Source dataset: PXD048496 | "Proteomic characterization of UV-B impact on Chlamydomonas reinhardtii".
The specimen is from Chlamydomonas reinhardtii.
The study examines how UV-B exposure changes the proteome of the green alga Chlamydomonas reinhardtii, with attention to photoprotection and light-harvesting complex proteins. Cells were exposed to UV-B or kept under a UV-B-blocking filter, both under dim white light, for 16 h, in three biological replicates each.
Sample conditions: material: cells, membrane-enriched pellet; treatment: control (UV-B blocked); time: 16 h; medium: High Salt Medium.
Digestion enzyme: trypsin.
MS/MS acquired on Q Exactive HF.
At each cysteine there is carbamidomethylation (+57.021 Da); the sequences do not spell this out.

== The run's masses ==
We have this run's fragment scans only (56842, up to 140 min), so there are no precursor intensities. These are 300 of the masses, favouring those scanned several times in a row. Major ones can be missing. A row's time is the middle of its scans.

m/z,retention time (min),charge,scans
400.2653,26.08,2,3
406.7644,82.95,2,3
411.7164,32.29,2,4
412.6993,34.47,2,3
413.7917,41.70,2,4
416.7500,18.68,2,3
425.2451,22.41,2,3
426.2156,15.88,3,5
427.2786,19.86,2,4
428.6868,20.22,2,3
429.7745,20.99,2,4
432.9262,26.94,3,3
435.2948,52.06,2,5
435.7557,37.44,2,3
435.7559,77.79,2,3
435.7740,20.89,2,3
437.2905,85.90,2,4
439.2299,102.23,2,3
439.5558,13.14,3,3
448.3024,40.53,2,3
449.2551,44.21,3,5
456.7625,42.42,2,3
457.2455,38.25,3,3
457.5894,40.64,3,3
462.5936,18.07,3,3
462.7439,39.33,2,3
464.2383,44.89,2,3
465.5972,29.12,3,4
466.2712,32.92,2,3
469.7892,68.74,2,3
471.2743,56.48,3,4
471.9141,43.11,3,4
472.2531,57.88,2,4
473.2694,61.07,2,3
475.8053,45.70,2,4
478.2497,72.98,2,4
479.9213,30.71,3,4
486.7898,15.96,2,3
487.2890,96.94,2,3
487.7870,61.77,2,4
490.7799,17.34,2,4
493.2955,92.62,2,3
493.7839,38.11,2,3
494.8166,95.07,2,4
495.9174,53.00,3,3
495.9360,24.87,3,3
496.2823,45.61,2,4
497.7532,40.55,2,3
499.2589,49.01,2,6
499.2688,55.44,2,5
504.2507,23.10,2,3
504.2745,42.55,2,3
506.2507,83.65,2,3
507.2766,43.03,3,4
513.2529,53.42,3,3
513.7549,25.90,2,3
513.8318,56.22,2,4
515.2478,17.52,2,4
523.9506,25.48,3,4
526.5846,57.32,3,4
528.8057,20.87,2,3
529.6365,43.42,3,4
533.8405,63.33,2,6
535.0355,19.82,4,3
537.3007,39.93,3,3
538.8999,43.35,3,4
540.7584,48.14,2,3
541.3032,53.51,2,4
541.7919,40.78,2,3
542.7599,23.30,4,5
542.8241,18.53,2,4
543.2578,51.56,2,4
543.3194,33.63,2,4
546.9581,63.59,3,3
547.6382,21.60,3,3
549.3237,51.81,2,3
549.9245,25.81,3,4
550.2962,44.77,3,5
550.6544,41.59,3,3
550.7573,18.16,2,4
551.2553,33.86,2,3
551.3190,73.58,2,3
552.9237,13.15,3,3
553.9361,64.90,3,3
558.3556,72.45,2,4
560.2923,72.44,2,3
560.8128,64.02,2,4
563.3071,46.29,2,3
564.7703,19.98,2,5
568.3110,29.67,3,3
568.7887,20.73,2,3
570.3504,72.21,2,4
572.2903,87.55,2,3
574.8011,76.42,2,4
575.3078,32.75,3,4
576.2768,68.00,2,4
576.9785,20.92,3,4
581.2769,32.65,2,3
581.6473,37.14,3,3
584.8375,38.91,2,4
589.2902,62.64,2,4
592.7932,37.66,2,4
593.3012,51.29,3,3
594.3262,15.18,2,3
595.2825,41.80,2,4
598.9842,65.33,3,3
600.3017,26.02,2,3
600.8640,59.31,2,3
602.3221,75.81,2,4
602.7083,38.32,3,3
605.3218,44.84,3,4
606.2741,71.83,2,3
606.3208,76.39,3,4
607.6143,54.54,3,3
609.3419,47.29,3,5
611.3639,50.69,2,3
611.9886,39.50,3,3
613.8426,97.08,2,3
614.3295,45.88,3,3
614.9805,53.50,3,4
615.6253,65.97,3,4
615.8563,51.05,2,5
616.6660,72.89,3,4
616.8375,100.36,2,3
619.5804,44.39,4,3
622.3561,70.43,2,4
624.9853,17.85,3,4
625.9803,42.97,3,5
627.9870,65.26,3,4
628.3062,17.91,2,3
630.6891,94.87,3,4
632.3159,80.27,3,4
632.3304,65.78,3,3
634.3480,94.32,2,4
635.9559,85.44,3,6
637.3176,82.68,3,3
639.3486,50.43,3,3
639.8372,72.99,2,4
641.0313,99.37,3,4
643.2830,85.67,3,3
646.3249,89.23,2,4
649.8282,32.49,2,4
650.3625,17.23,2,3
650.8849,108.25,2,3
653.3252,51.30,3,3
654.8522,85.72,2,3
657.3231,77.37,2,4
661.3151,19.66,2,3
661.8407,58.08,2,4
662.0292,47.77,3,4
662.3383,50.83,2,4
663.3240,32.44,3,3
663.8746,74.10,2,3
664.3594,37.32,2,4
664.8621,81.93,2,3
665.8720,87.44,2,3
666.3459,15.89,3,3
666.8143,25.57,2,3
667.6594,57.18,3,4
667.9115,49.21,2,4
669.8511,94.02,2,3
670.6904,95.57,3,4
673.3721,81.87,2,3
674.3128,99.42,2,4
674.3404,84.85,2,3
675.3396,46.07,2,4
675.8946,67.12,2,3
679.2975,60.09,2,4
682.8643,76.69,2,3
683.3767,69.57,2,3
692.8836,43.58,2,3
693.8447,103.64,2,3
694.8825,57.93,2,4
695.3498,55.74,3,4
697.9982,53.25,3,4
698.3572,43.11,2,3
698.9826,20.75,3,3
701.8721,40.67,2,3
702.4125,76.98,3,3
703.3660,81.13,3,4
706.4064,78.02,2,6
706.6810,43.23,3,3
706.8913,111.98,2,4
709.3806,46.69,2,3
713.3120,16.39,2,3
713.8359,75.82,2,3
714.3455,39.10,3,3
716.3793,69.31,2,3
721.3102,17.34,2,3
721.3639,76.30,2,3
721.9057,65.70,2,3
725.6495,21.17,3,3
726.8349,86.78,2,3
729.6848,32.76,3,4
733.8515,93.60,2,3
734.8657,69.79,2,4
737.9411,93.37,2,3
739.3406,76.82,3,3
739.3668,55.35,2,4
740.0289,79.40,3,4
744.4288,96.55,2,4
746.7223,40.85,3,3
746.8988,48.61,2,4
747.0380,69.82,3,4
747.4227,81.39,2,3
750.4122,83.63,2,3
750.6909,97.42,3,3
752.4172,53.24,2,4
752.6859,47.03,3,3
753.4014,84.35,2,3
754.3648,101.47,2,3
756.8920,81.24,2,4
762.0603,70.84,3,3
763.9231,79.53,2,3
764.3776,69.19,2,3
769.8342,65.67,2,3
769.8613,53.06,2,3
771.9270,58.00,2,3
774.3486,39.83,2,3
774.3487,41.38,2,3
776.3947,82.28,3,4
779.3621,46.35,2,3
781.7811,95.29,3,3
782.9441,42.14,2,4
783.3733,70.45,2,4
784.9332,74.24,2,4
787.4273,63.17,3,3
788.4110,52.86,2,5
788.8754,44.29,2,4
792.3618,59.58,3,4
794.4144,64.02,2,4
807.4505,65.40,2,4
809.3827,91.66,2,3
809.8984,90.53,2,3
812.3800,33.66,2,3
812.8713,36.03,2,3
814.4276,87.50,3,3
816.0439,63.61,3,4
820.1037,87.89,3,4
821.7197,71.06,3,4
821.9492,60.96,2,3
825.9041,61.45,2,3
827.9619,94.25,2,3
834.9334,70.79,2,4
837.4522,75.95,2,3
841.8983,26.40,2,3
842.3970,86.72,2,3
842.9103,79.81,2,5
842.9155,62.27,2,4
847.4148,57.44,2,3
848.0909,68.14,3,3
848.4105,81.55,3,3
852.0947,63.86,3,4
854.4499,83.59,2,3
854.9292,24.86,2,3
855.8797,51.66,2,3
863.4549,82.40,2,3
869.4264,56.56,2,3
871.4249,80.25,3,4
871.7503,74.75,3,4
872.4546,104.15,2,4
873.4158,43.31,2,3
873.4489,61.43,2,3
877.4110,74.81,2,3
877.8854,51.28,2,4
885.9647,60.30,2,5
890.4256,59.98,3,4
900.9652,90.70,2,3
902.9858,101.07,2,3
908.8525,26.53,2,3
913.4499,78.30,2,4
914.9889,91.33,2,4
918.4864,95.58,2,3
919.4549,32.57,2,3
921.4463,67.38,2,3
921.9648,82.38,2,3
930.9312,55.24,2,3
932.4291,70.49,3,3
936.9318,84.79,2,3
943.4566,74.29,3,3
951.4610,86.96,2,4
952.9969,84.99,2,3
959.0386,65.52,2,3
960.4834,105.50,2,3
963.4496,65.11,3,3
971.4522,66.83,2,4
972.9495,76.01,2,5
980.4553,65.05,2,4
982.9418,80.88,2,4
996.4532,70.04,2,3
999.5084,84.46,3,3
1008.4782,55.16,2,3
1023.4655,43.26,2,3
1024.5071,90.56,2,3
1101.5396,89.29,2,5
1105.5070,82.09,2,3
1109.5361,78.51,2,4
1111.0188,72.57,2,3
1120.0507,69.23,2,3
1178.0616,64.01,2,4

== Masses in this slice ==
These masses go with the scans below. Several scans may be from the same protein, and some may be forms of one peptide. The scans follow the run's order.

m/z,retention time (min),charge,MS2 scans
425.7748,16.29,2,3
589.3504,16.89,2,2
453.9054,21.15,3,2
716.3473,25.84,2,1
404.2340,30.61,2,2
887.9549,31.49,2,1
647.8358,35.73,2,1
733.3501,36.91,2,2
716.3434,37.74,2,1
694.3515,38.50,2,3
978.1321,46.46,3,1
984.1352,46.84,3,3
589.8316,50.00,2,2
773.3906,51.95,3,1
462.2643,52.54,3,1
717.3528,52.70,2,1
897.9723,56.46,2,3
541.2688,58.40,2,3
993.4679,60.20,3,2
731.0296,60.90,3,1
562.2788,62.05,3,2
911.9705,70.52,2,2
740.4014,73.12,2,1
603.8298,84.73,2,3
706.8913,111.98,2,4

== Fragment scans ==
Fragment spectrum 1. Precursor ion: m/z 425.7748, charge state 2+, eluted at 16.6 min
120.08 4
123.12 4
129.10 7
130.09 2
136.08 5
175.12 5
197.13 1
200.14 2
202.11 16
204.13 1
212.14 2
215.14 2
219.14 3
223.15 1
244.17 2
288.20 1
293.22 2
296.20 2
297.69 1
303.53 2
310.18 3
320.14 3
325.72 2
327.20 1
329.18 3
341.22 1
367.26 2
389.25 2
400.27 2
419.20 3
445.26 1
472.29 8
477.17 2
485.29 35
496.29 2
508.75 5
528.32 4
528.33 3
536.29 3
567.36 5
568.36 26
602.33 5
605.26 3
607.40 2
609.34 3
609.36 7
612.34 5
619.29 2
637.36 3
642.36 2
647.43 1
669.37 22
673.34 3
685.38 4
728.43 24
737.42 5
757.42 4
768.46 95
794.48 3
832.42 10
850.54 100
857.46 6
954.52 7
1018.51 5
Putative peptide: no peptide assigned

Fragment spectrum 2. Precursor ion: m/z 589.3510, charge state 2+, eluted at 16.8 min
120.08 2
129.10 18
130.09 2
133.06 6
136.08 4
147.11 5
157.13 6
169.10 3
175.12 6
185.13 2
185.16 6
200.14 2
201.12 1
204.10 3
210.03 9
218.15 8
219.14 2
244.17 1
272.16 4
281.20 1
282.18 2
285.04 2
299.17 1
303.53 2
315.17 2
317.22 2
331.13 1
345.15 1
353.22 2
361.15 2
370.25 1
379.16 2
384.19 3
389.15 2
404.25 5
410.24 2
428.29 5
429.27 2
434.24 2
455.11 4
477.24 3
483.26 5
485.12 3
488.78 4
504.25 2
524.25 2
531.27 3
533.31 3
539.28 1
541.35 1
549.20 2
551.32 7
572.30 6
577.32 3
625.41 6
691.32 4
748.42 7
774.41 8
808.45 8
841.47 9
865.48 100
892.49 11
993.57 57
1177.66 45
Putative peptide: ALKGSAVFSVAK, confident
Source protein: Oxygen-evolving enhancer protein 1, chloroplastic (PSBO, P12853)
Peaks accounted for: 147.11 y1 +K, 218.15 y2 +A, 317.22 y3 +V, 404.25 y4 +S, 551.32 y5 +F, 808.45 y8 +SAV, 865.48 y9 +G, 993.57 y10 +K, 185.13 b2 +AL, 370.25 b4 +KG, 129.10 y1-H2O, 130.09 y1-NH3, 200.14 y2-H2O, 201.12 y2-NH3, 533.31 y5-H2O, 488.78 y10-NH3^2+, 353.22 b4-NH3, 157.13 a2, 315.17 int. GSAV, 120.08 immonium F

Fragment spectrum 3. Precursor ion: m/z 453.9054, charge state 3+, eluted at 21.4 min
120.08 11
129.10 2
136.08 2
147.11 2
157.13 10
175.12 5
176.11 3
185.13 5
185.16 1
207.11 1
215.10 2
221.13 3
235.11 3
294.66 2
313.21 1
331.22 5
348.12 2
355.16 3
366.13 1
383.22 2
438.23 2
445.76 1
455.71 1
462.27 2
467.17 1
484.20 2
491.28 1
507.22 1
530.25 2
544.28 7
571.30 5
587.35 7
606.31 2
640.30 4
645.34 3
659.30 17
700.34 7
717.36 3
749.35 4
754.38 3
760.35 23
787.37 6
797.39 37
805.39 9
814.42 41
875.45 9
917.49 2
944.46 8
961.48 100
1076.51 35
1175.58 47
Putative peptide: ALVDFPEQERR, confident
Source protein: Large ribosomal subunit protein eL14 domain-containing protein (CHLRE_17g701200v5, A8IQE3)
Peaks accounted for: 175.12 y1 +R, 331.22 y2 +R, 294.66 y4^2+ +QE, 717.36 y5 +E, 814.42 y6 +P, 961.48 y7 +F, 1076.51 y8 +D, 1175.58 y9 +V, 185.13 b2 +AL, 313.21 y2-H2O, 571.30 y4-NH3, 700.34 y5-NH3, 797.39 y6-NH3, 944.46 y7-NH3, 530.25 y8-NH3^2+, 754.38 b7-H2O, 157.13 a2, 215.10 int. VD, 355.16 int. PEQ, 484.20 int. PEQE, 640.30 int. PEQER, 120.08 immonium F

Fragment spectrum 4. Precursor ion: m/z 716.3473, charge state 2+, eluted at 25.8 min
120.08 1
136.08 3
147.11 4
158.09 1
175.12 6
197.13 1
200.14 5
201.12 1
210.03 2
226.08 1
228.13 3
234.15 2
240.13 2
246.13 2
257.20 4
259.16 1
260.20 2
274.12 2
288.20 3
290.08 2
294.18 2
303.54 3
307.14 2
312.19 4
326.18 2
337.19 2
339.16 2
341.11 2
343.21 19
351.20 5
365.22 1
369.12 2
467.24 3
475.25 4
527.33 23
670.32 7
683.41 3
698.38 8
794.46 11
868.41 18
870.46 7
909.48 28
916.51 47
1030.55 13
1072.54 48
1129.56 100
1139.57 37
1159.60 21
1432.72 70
Putative peptide: GGSTGYDN(-nh3)AVALPAR, likely
Source protein: Oxygen-evolving enhancer protein 1, chloroplastic (PSBO, P12853), if the peptide is right
Peaks accounted for: 175.12 y1 +R, 343.21 y3 +PA, 527.33 y5 +AL, 794.46 y8 +N(-nh3)AV, 909.48 y9 +D, 1072.54 y10 +Y, 1129.56 y11 +G, 158.09 y1-NH3, 326.18 y3-NH3, 339.16 int. N(-nh3)AVA, 136.08 immonium Y

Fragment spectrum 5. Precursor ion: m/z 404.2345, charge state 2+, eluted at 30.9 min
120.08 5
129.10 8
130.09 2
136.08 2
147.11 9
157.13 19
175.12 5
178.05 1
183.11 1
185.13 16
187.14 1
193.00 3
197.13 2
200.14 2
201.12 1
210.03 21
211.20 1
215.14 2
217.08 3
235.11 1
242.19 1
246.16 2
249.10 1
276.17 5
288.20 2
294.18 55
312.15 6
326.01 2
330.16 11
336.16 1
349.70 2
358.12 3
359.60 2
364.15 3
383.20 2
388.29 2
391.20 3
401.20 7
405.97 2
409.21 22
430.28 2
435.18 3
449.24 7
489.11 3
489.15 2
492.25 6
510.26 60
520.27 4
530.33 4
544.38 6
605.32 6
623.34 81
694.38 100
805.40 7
Putative peptide: LAITDFK, confident
Source protein: Large ribosomal subunit protein eL14 domain-containing protein (CHLRE_17g701200v5, A8IQE3)
Peaks accounted for: 147.11 y1 +K, 294.18 y2 +F, 409.21 y3 +D, 510.26 y4 +T, 623.34 y5 +I, 694.38 y6 +A, 185.13 b2 +LA, 129.10 y1-H2O, 130.09 y1-NH3, 276.17 y2-H2O, 391.20 y3-H2O, 492.25 y4-H2O, 605.32 y5-H2O, 157.13 a2, 187.14 int. IT-CO, 197.13 int. IT-H2O, 215.14 int. IT, 217.08 int. TD, 312.15 int. ITD-H2O, 330.16 int. ITD, 364.15 int. TDF, 401.20 int. AITD, 120.08 immonium F

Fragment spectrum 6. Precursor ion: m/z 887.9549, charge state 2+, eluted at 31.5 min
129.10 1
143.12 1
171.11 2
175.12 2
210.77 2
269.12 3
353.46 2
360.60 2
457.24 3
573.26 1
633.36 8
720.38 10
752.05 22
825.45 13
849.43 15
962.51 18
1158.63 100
Putative peptide: GIANTCPVLESGTTNLK, probable
Source protein: Oxygen-evolving enhancer protein 1, chloroplastic (PSBO, P12853)
Peaks accounted for: 633.36 y6, 720.38 y7 +S, 849.43 y8 +E, 962.51 y9 +L, 1158.63 y11 +PV, 171.11 b2 +GI, 457.24 b5 +ANT, 129.10 y1-H2O, 143.12 a2

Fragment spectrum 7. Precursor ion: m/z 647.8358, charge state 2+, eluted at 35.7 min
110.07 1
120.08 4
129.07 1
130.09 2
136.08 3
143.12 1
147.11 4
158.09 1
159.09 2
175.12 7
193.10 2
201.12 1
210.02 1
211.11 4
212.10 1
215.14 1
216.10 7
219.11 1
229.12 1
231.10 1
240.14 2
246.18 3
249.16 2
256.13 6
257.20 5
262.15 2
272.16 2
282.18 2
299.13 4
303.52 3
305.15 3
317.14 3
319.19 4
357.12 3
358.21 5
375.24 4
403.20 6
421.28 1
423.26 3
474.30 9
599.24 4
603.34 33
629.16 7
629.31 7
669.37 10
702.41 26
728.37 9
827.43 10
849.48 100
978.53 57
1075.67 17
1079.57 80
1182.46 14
Putative peptide: TNTEFVEVISR, confident
Source protein: diaminopimelate epimerase (CHLRE_05g237400v5, A0A2K3DT07)
Peaks accounted for: 175.12 y1 +R, 262.15 y2 +S, 375.24 y3 +I, 474.30 y4 +V, 603.34 y5 +E, 702.41 y6 +V, 849.48 y7 +F, 978.53 y8 +E, 1079.57 y9 +T, 216.10 b2 +TN, 317.14 b3 +T, 158.09 y1-NH3, 358.21 y3-NH3, 299.13 b3-H2O, 201.12 int. IS, 211.11 int. VE-H2O, 229.12 int. VE, 231.10 int. TE, 120.08 immonium F

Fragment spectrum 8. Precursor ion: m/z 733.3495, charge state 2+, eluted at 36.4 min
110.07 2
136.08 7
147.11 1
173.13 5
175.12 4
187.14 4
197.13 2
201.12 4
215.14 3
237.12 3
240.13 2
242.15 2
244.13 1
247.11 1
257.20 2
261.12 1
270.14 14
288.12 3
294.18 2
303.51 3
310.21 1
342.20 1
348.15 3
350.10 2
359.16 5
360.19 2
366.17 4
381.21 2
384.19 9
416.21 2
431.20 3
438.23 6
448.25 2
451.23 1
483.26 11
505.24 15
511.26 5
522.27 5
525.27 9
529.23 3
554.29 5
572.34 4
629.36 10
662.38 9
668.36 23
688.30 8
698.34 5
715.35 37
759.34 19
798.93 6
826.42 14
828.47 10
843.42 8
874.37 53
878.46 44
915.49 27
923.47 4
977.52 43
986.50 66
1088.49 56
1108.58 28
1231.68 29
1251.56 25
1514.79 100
Putative peptide: LTYTLDAM(diox)SGSFK, probable
Source protein: Oxygen-evolving enhancer protein 1, chloroplastic (PSBO, P12853)
Peaks accounted for: 147.11 y1 +K, 294.18 y2 +F, 381.21 y3 +S, 438.23 y4 +G, 525.27 y5 +S, 688.30 y6 +M(diox), 759.34 y7 +A, 874.37 y8 +D, 1088.49 y10 +TL, 1251.56 y11 +Y, 215.14 b2 +LT, 197.13 b2-H2O, 360.19 b3-H2O, 187.14 a2, 350.10 int. DAM(diox), 136.08 immonium Y

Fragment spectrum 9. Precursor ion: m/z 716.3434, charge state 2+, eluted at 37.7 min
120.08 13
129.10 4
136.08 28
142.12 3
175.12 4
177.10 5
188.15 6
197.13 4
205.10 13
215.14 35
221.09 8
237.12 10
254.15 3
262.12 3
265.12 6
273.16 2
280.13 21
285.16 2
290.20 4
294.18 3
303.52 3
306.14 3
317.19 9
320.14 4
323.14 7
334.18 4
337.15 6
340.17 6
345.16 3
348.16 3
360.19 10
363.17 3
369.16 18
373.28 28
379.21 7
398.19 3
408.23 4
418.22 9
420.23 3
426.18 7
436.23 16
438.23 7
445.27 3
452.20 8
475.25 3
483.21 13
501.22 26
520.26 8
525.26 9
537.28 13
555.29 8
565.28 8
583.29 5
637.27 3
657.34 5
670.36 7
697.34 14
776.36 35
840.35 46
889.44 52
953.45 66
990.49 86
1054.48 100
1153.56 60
Relative to scan 8, this peptide measures about 34.01 Da lighter. Recurring here: scan 8's b2, y2, y4 and y5. Shifted by that mass: that scan's y8 to 840.35, y10 to 1054.48.
Putative peptide: LTYTLD(-h2o)AM(ox)SGSFK, probable
Source protein: Oxygen-evolving enhancer protein 1, chloroplastic (PSBO, P12853)
Peaks accounted for: 294.18 y2 +FK, 438.23 y4 +GS, 525.26 y5 +S, 840.35 y8 +D(-h2o)AM(ox), 953.45 y9 +L, 1054.48 y10 +T, 215.14 b2 +LT, 129.10 y1-H2O, 420.23 y4-H2O, 363.17 y7-H2O^2+, 776.36 y8-CH4SO, 889.44 y9-CH4SO, 990.49 y10-CH4SO, 1153.56 y11-CH4SO, 197.13 b2-H2O, 360.19 b3-H2O, 120.08 immonium F, 136.08 immonium Y

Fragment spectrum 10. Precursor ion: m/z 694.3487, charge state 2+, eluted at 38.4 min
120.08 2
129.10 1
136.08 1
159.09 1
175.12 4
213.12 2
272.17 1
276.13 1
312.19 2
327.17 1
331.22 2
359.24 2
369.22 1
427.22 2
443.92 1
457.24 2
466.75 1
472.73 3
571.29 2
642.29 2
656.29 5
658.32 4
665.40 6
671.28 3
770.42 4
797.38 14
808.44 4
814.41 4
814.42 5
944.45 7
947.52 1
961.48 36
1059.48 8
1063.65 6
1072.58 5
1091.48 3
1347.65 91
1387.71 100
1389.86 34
Compared with scan 3, the neutral mass is about 27.99 Da heavier. Recurring here: that scan's y1, y2, y6 and y7. Shifted by that mass: that scan's b2 to 213.12.
Putative peptide: (fo)-ALVDFPEQERR, probable
Source protein: Large ribosomal subunit protein eL14 domain-containing protein (CHLRE_17g701200v5, A8IQE3)
Peaks accounted for: 175.12 y1 +R, 331.22 y2 +R, 814.42 y6, 961.48 y7 +F, 213.12 b2 +(fo)-AL, 312.19 b3 +V, 427.22 b4 +D, 571.29 y4-NH3, 797.38 y6-NH3, 944.45 y7-NH3, 472.73 y7-NH3^2+, 1059.48 y8-NH3, 120.08 immonium F

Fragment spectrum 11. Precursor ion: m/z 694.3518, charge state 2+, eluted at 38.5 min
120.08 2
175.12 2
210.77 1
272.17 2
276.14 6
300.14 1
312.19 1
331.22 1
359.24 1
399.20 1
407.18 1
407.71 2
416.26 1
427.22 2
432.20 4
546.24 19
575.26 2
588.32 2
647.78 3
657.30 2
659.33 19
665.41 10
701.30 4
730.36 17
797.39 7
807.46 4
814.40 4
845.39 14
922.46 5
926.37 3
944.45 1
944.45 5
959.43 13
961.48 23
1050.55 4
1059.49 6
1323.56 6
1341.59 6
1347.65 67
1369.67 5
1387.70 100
Putative peptide: (fo)-ALVDFPEQERR, possible
Source protein: Large ribosomal subunit protein eL14 domain-containing protein (CHLRE_17g701200v5, A8IQE3), if the peptide is right
Peaks accounted for: 175.12 y1 +R, 331.22 y2 +R, 588.32 y4 +QE, 407.71 y6^2+ +PE, 961.48 y7 +F, 312.19 b3 +(fo)-ALV, 427.22 b4 +D, 797.39 y6-NH3, 399.20 y6-NH3^2+, 944.45 y7-NH3, 1059.49 y8-NH3, 1387.70 precursor, 120.08 immonium F

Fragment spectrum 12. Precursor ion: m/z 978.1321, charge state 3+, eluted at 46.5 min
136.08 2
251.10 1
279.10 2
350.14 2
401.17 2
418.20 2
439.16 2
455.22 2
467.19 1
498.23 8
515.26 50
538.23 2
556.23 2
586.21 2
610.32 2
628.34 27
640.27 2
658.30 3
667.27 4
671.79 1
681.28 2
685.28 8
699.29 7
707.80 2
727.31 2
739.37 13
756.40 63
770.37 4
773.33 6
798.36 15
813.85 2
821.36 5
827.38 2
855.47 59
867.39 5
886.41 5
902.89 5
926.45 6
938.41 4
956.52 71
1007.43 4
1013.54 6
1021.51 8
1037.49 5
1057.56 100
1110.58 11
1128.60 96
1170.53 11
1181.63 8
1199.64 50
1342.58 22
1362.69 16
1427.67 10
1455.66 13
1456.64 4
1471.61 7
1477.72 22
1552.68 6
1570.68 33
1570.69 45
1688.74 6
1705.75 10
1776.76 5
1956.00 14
Putative peptide: VGSD(-h2o)GSAELKEDDGIDYAATTVQLPGGER, possible; else VGS(-h2o)DGSAELKEDDGIDYAATTVQLPGGER, unlikely; else VGSDGS(-h2o)AELKEDDGIDYAATTVQLPGGER, unlikely
Positional isomers that this scan does not fully resolve.
Source protein: Oxygen-evolving enhancer protein 1, chloroplastic (PSBO, P12853)
Peaks accounted for (best match): 418.20 y4, 515.26 y5 +P, 628.34 y6 +L, 756.40 y7 +Q, 855.47 y8 +V, 956.52 y9 +T, 1057.56 y10 +T, 1128.60 y11 +A, 1199.64 y12 +A, 1362.69 y13 +Y, 1477.72 y14 +D, 739.37 y14^2+, 556.23 b7, 685.28 b8 +E, 798.36 b9 +L, 926.45 b10 +K, 1170.53 b12 +ED, 1342.58 b14 +DG, 671.79 b14^2+, 1455.66 b15 +I, 1570.69 b16 +D, 867.39 b17^2+ +Y, 902.89 b18^2+ +A, 938.41 b19^2+ +A, 498.23 y5-NH3, 610.32 y6-H2O, 1110.58 y11-H2O, 1181.63 y12-H2O, 467.19 b6-H2O, 538.23 b7-H2O, 667.27 b8-H2O, 455.22 b10-NH3^2+, 1037.49 b11-H2O, 1552.68 b16-H2O, 770.37 a9, 1427.67 a15, 251.10 int. DY-CO, 279.10 int. DY, 350.14 int. DYA, 401.17 int. DDGI, 136.08 immonium Y

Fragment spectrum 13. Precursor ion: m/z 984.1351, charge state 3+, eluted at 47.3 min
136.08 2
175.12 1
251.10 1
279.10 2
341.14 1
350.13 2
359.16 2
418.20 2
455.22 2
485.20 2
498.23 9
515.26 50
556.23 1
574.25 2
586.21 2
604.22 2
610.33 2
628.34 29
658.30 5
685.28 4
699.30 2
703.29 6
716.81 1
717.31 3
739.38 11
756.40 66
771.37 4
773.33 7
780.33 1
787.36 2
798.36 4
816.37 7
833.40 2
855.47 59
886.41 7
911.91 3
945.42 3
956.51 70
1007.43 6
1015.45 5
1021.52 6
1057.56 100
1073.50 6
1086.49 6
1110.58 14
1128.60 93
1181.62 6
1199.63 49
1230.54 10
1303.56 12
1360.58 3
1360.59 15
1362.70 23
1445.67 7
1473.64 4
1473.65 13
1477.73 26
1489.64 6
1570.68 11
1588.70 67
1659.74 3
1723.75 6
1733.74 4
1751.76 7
Putative peptide: VGSDGSAELKEDDGIDYAATTVQLPGGER, confident
Source protein: Oxygen-evolving enhancer protein 1, chloroplastic (PSBO, P12853)
Peaks accounted for: 175.12 y1 +R, 418.20 y4 +GGE, 515.26 y5 +P, 628.34 y6 +L, 756.40 y7 +Q, 855.47 y8 +V, 956.51 y9 +T, 1057.56 y10 +T, 1128.60 y11 +A, 1199.63 y12 +A, 1362.70 y13 +Y, 1477.73 y14 +D, 359.16 b4, 574.25 b7 +GSA, 703.29 b8 +E, 816.37 b9 +L, 1303.56 b13, 1360.58 b14 +G, 1588.70 b16 +ID, 1751.76 b17 +Y, 911.91 b18^2+ +A, 498.23 y5-NH3, 610.33 y6-H2O, 1110.58 y11-H2O, 1181.62 y12-H2O, 341.14 b4-H2O, 485.20 b6-H2O, 556.23 b7-H2O, 685.28 b8-H2O, 798.36 b9-H2O, 1570.68 b16-H2O, 1733.74 b17-H2O, 251.10 int. DY-CO, 279.10 int. DY, 350.13 int. DYA, 136.08 immonium Y

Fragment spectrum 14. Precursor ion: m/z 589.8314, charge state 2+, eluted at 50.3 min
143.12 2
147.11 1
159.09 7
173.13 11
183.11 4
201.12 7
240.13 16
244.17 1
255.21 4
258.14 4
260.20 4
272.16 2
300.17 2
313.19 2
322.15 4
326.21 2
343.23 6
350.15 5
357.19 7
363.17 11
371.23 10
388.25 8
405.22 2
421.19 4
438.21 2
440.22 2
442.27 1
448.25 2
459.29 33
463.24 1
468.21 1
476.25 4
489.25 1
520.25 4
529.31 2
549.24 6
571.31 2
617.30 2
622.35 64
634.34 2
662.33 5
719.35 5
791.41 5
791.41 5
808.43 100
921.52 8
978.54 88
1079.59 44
Putative peptide: VTGLWYAQLK, confident
Source protein: Oxygen-evolving enhancer protein 1, chloroplastic (PSBO, P12853)
Peaks accounted for: 147.11 y1 +K, 260.20 y2 +L, 388.25 y3 +Q, 459.29 y4 +A, 622.35 y5 +Y, 808.43 y6 +W, 921.52 y7 +L, 978.54 y8 +G, 1079.59 y9 +T, 201.12 b2 +VT, 258.14 b3 +G, 371.23 b4 +L, 791.41 b7 +WYA, 183.11 b2-H2O, 240.13 b3-H2O, 173.13 a2, 343.23 a4, 272.16 int. TGL, 300.17 int. LW, 313.19 int. AQL, 322.15 int. WY-CO, 350.15 int. WY, 357.19 int. GLW, 363.17 int. YAQ, 421.19 int. WYA, 476.25 int. YAQL, 520.25 int. GLWY, 549.24 int. WYAQ, 159.09 immonium W

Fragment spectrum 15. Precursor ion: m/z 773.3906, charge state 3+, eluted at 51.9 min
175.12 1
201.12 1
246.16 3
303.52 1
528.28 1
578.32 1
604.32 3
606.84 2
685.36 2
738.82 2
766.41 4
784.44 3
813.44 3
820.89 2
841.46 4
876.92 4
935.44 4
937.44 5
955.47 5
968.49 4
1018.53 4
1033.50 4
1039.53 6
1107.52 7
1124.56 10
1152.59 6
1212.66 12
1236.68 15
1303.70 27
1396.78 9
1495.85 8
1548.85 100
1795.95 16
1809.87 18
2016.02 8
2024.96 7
Putative peptide: GGSTGYDNAVALPARADAEELLK, possible
Source protein: Oxygen-evolving enhancer protein 1, chloroplastic (PSBO, P12853), if the peptide is right
Peaks accounted for: 1212.66 y11, 606.84 y11^2+, 1396.78 y13 +AL, 1495.85 y14 +V, 1795.95 y17 +DNA, 2016.02 y19 +GY, 685.36 y6-NH3, 1548.85 y15-H2O

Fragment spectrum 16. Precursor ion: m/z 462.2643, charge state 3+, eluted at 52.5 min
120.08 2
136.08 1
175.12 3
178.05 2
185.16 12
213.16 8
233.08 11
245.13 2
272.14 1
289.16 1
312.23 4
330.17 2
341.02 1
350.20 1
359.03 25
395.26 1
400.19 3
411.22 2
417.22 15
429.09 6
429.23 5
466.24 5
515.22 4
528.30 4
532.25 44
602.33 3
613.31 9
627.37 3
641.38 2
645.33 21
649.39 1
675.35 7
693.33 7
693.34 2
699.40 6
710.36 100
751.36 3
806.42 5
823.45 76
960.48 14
Putative peptide: LVVITDVIDQNR, confident
Source protein: Large ribosomal subunit protein eL14 domain-containing protein (CHLRE_17g701200v5, A8IQE3)
Peaks accounted for: 175.12 y1 +R, 289.16 y2 +N, 417.22 y3 +Q, 532.25 y4 +D, 645.33 y5 +I, 960.48 y8 +TDV, 213.16 b2 +LV, 312.23 b3 +V, 641.38 b6 +ITD, 272.14 y2-NH3, 400.19 y3-NH3, 515.22 y4-NH3, 185.16 a2, 330.17 int. ITD, 429.23 int. VITD

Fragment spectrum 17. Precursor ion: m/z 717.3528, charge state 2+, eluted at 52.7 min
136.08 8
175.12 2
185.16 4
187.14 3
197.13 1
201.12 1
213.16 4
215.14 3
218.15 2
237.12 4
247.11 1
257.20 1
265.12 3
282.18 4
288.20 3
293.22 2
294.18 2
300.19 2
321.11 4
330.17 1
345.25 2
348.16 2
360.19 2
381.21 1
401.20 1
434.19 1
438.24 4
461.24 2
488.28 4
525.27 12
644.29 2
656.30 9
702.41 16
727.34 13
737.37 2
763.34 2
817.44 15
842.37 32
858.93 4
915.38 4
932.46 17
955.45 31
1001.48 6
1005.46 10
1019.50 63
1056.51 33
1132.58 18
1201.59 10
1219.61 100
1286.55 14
Compared with scan 8, the neutral mass is about 31.99 Da lighter. Recurring here: that scan's b2, y2, y3, y4 and y5. Moved by the same mass: scan 8's y6 to 656.30, y7 to 727.34, y8 to 842.37, y10 to 1056.51.
Putative peptide: LTYTLDAMSGSFK, confident
Source protein: Oxygen-evolving enhancer protein 1, chloroplastic (PSBO, P12853)
Peaks accounted for: 294.18 y2 +FK, 381.21 y3 +S, 438.24 y4 +G, 525.27 y5 +S, 656.30 y6 +M, 727.34 y7 +A, 842.37 y8 +D, 955.45 y9 +L, 1056.51 y10 +T, 215.14 b2 +LT, 197.13 b2-H2O, 360.19 b3-H2O, 461.24 b4-H2O, 187.14 a2, 330.17 int. TLD, 136.08 immonium Y

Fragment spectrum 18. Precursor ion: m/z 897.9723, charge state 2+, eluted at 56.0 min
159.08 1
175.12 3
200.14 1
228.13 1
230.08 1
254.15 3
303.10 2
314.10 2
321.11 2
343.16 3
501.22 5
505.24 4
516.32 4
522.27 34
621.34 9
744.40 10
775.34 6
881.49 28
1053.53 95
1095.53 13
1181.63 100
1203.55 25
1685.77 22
Putative peptide: GTLDNIKGDFLVPSYR, confident
Source protein: a variant or close relative of Oxygen-evolving enhancer protein 1, chloroplastic (PSBO, P12853)
Peaks accounted for: 175.12 y1 +R, 522.27 y4 +PSY, 621.34 y5 +V, 881.49 y7 +FL, 1053.53 y9 +GD, 1181.63 y10 +K, 159.08 b2 +GT, 501.22 b5 +LDN, 505.24 y4-NH3, 254.15 b3-H2O, 200.14 int. NI-CO, 228.13 int. NI, 230.08 int. DN, 343.16 int. LDN

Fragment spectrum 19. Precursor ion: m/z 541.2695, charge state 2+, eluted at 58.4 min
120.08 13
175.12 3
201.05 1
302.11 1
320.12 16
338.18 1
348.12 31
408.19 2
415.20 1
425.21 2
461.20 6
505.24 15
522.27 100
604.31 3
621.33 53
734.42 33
Against scan 18, this peptide measures about 713.41 Da lighter. Shared peaks include scan 18's y1, y4 and y5.
Putative peptide: (fo)-GDFLVPSYR, probable
Source protein: Oxygen-evolving enhancer protein 1, chloroplastic (PSBO, P12853)
Peaks accounted for: 175.12 y1 +R, 338.18 y2 +Y, 425.21 y3 +S, 522.27 y4 +P, 621.33 y5 +V, 734.42 y6 +L, 201.05 b2 +(fo)-GD, 348.12 b3 +F, 461.20 b4 +L, 408.19 y3-NH3, 505.24 y4-NH3, 604.31 y5-NH3, 320.12 a3, 120.08 immonium F

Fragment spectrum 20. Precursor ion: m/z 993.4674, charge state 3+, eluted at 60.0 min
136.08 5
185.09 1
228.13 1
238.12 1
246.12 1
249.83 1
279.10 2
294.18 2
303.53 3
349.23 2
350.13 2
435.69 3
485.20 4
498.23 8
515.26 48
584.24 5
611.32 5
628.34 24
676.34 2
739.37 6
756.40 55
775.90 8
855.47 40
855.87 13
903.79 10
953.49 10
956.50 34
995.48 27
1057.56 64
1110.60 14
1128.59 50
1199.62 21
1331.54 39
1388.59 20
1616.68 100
Putative peptide: unassigned

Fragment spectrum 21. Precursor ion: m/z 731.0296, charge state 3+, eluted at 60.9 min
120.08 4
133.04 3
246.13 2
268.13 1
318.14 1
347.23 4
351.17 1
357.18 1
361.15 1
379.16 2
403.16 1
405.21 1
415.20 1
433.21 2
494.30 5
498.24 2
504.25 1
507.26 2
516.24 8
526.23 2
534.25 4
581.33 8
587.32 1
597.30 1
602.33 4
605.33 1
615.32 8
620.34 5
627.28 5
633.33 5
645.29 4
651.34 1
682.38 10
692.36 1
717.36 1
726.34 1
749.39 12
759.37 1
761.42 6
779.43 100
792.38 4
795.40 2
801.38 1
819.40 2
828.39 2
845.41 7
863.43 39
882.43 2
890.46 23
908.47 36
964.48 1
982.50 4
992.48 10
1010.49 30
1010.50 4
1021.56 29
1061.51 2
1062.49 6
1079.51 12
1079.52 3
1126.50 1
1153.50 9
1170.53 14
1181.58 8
Putative peptide: AGSYKLENFCIEPTSFTVK, confident
Source protein: Oxygen-evolving enhancer protein 1, chloroplastic (PSBO, P12853)
Peaks accounted for: 347.23 y3 +TVK, 494.30 y4 +F, 581.33 y5 +S, 682.38 y6 +T, 779.43 y7 +P, 908.47 y8 +E, 1021.56 y9 +I, 1181.58 y10 +C, 379.16 b4, 507.26 b5 +K, 620.34 b6 +L, 749.39 b7 +E, 863.43 b8 +N, 1010.49 b9 +F, 1170.53 b10 +C, 761.42 y7-H2O, 890.46 y8-H2O, 361.15 b4-H2O, 602.33 b6-H2O, 845.41 b8-H2O, 992.48 b9-H2O, 1153.50 b10-NH3, 351.17 a4, 982.50 a9, 357.18 int. LEN, 403.16 int. CIE, 433.21 int. PTSF, 534.25 int. PTSFT, 633.33 int. PTSFTV, 120.08 immonium F, 133.04 immonium C(cam)

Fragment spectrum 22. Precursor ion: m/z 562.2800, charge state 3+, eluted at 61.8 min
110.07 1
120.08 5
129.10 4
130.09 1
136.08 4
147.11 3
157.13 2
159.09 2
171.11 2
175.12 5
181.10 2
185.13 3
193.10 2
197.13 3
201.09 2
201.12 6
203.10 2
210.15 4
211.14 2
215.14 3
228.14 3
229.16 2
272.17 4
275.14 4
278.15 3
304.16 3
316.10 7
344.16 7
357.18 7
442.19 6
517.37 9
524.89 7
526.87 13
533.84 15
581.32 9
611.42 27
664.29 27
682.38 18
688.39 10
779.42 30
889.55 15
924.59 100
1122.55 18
Against scan 21, the neutral mass is about 506.25 Da lighter. Recurring here: that scan's y5, y6 and y7. Moved by the same mass: scan 21's b8 to 357.18 (b3 here), b10 to 664.29 (b5 here).
Putative peptide: LENFCIEPTSFTVK, probable
Source protein: Oxygen-evolving enhancer protein 1, chloroplastic (PSBO, P12853)
Peaks accounted for: 147.11 y1 +K, 581.32 y5, 682.38 y6 +T, 779.42 y7 +P, 357.18 b3 +LEN, 664.29 b5 +FC, 129.10 y1-H2O, 130.09 y1-NH3, 229.16 y2-NH3, 215.14 a2, 120.08 immonium F

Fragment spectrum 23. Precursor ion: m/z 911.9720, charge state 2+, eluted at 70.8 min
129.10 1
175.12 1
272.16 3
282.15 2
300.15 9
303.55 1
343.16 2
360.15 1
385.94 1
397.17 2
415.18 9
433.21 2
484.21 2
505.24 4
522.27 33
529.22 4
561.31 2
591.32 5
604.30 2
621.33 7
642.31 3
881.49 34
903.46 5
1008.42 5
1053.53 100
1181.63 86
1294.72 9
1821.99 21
Compared with scan 18, this peptide measures about 28.00 Da heavier. Shared peaks include scan 18's y1, y4, y5, y7, y9 and y10. Moved by the same mass: scan 18's b5 to 529.22.
Putative peptide: (fo)-GTLDNIKGDFLVPSYR, probable
Source protein: a variant or close relative of Oxygen-evolving enhancer protein 1, chloroplastic (PSBO, P12853)
Peaks accounted for: 175.12 y1 +R, 522.27 y4 +PSY, 621.33 y5 +V, 881.49 y7 +FL, 1053.53 y9 +GD, 1181.63 y10 +K, 591.32 y10^2+, 1294.72 y11 +I, 300.15 b3 +(fo)-GTL, 415.18 b4 +D, 529.22 b5 +N, 642.31 b6 +I, 505.24 y4-NH3, 282.15 b3-H2O, 397.17 b4-H2O, 272.16 a3, 903.46 precursor-NH3^2+, 343.16 int. LDN, 433.21 int. GDFL

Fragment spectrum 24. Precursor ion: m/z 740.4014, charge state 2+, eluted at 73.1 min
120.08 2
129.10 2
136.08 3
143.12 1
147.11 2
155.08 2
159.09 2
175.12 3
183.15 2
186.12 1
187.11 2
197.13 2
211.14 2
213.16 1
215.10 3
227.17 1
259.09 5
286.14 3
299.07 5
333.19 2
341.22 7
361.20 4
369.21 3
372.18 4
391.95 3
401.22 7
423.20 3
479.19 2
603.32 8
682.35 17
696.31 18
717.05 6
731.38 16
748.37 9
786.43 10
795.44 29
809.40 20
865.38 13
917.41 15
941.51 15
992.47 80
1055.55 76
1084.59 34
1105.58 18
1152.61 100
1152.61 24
Putative peptide: VDLPGGPLQIEWR, confident
Source protein: diaminopimelate epimerase (CHLRE_05g237400v5, A0A2K3DT07)
Peaks accounted for: 175.12 y1 +R, 361.20 y2 +W, 603.32 y4 +IE, 731.38 y5 +Q, 941.51 y7 +PL, 1055.55 y9 +GG, 1152.61 y10 +P, 215.10 b2 +VD, 682.35 y12-NH3^2+, 187.11 a2, 159.09 immonium W

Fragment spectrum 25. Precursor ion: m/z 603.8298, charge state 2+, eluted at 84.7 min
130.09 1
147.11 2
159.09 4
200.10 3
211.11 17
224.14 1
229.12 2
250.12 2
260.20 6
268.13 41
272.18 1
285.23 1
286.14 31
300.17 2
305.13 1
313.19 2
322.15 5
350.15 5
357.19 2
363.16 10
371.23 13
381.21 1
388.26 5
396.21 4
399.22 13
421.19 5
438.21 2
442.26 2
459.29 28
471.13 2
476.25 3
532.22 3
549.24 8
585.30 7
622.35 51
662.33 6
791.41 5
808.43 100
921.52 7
Compared with scan 14, the neutral mass is about 28.00 Da heavier. Recurring here: that scan's y1, y2, y3, y4, y5, y6 and y7. Shifted by that mass: scan 14's b2 to 229.12, b3 to 286.14, b4 to 399.22.
Putative peptide: (fo)-VTGLWYAQLK, probable
Source protein: Oxygen-evolving enhancer protein 1, chloroplastic (PSBO, P12853)
Peaks accounted for: 147.11 y1 +K, 260.20 y2 +L, 388.26 y3 +Q, 459.29 y4 +A, 622.35 y5 +Y, 808.43 y6 +W, 921.52 y7 +L, 229.12 b2 +(fo)-VT, 286.14 b3 +G, 399.22 b4 +L, 585.30 b5 +W, 130.09 y1-NH3, 371.23 y3-NH3, 442.26 y4-NH3, 791.41 y6-NH3, 396.21 y6-NH3^2+, 211.11 b2-H2O, 268.13 b3-H2O, 381.21 b4-H2O, 200.10 int. AQ, 272.18 int. LW-CO, 300.17 int. LW, 313.19 int. AQL, 322.15 int. WY-CO, 350.15 int. WY, 357.19 int. GLW, 363.16 int. YAQ, 421.19 int. WYA, 476.25 int. YAQL, 549.24 int. WYAQ, 159.09 immonium W

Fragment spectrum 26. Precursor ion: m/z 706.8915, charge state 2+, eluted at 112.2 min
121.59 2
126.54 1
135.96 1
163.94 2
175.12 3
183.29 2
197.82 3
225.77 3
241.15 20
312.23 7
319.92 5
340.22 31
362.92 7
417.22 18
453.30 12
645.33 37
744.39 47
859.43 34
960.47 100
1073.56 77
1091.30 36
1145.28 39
Compared with scan 16, this peptide measures about 28.00 Da heavier. Shared peaks include that scan's y1, y3, y5 and y8. Moved by the same mass: that scan's b2 to 241.15, b3 to 340.22.
Putative peptide: (fo)-LVVITDVIDQNR, probable
Source protein: Large ribosomal subunit protein eL14 domain-containing protein (CHLRE_17g701200v5, A8IQE3)
Peaks accounted for: 175.12 y1 +R, 417.22 y3 +QN, 645.33 y5 +ID, 744.39 y6 +V, 859.43 y7 +D, 960.47 y8 +T, 1073.56 y9 +I, 241.15 b2 +(fo)-LV, 340.22 b3 +V, 453.30 b4 +I, 312.23 a3

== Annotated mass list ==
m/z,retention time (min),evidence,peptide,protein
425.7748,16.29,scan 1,unknown,-
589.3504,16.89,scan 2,ALKGSAVFSVAK,PSBO
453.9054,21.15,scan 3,ALVDFPEQERR,Large ribosomal subunit protein eL14 domain-containing protein (A8IQE3)
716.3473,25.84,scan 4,GGSTGYDN(-nh3)AVALPAR (uncertain),"PSBO, if the peptide is right"
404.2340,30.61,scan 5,LAITDFK,Large ribosomal subunit protein eL14 domain-containing protein (A8IQE3)
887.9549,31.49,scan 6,GIANTCPVLESGTTNLK,PSBO
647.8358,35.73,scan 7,TNTEFVEVISR,diaminopimelate epimerase (A0A2K3DT07)
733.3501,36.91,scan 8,LTYTLDAM(diox)SGSFK,PSBO
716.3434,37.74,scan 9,LTYTLD(-h2o)AM(ox)SGSFK,PSBO
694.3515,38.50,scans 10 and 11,(fo)-ALVDFPEQERR,Large ribosomal subunit protein eL14 domain-containing protein (A8IQE3)
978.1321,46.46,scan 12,VGSD(-h2o)GSAELKEDDGIDYAATTVQLPGGER (site uncertain),PSBO
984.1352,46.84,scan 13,VGSDGSAELKEDDGIDYAATTVQLPGGER,PSBO
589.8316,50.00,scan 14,VTGLWYAQLK,PSBO
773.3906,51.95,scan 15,GGSTGYDNAVALPARADAEELLK (uncertain),"PSBO, if the peptide is right"
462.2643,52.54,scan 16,LVVITDVIDQNR,Large ribosomal subunit protein eL14 domain-containing protein (A8IQE3)
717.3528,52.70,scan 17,LTYTLDAMSGSFK,PSBO
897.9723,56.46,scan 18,GTLDNIKGDFLVPSYR,a variant or close relative of PSBO
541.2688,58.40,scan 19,(fo)-GDFLVPSYR,PSBO
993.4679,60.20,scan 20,unknown,-
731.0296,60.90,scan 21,AGSYKLENFCIEPTSFTVK,PSBO
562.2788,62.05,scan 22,LENFCIEPTSFTVK,PSBO
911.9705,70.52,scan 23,(fo)-GTLDNIKGDFLVPSYR,a variant or close relative of PSBO
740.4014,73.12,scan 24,VDLPGGPLQIEWR,diaminopimelate epimerase (A0A2K3DT07)
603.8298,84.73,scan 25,(fo)-VTGLWYAQLK,PSBO
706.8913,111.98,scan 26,(fo)-LVVITDVIDQNR,Large ribosomal subunit protein eL14 domain-containing protein (A8IQE3)

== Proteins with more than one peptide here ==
- Scans 2, 6, 8, 9, 12, 13, 14, 17, 18, 19, 21, 22, 23 and 25: 9 peptides of Oxygen-evolving enhancer protein 1, chloroplastic (PSBO, P12853) or of its close relatives. Scans 4 and 15 may belong here too.
- Scans 3, 5, 10, 16 and 26: 3 peptides of Large ribosomal subunit protein eL14 domain-containing protein (CHLRE_17g701200v5, A8IQE3). These scans cover residues 24-46 and 53-59 of its 137 residues. Scan 11 may belong here too.
- Scans 7 and 24: 2 peptides of diaminopimelate epimerase (CHLRE_05g237400v5, A0A2K3DT07). These scans cover residues 235-245 and 288-300 of its 322 residues.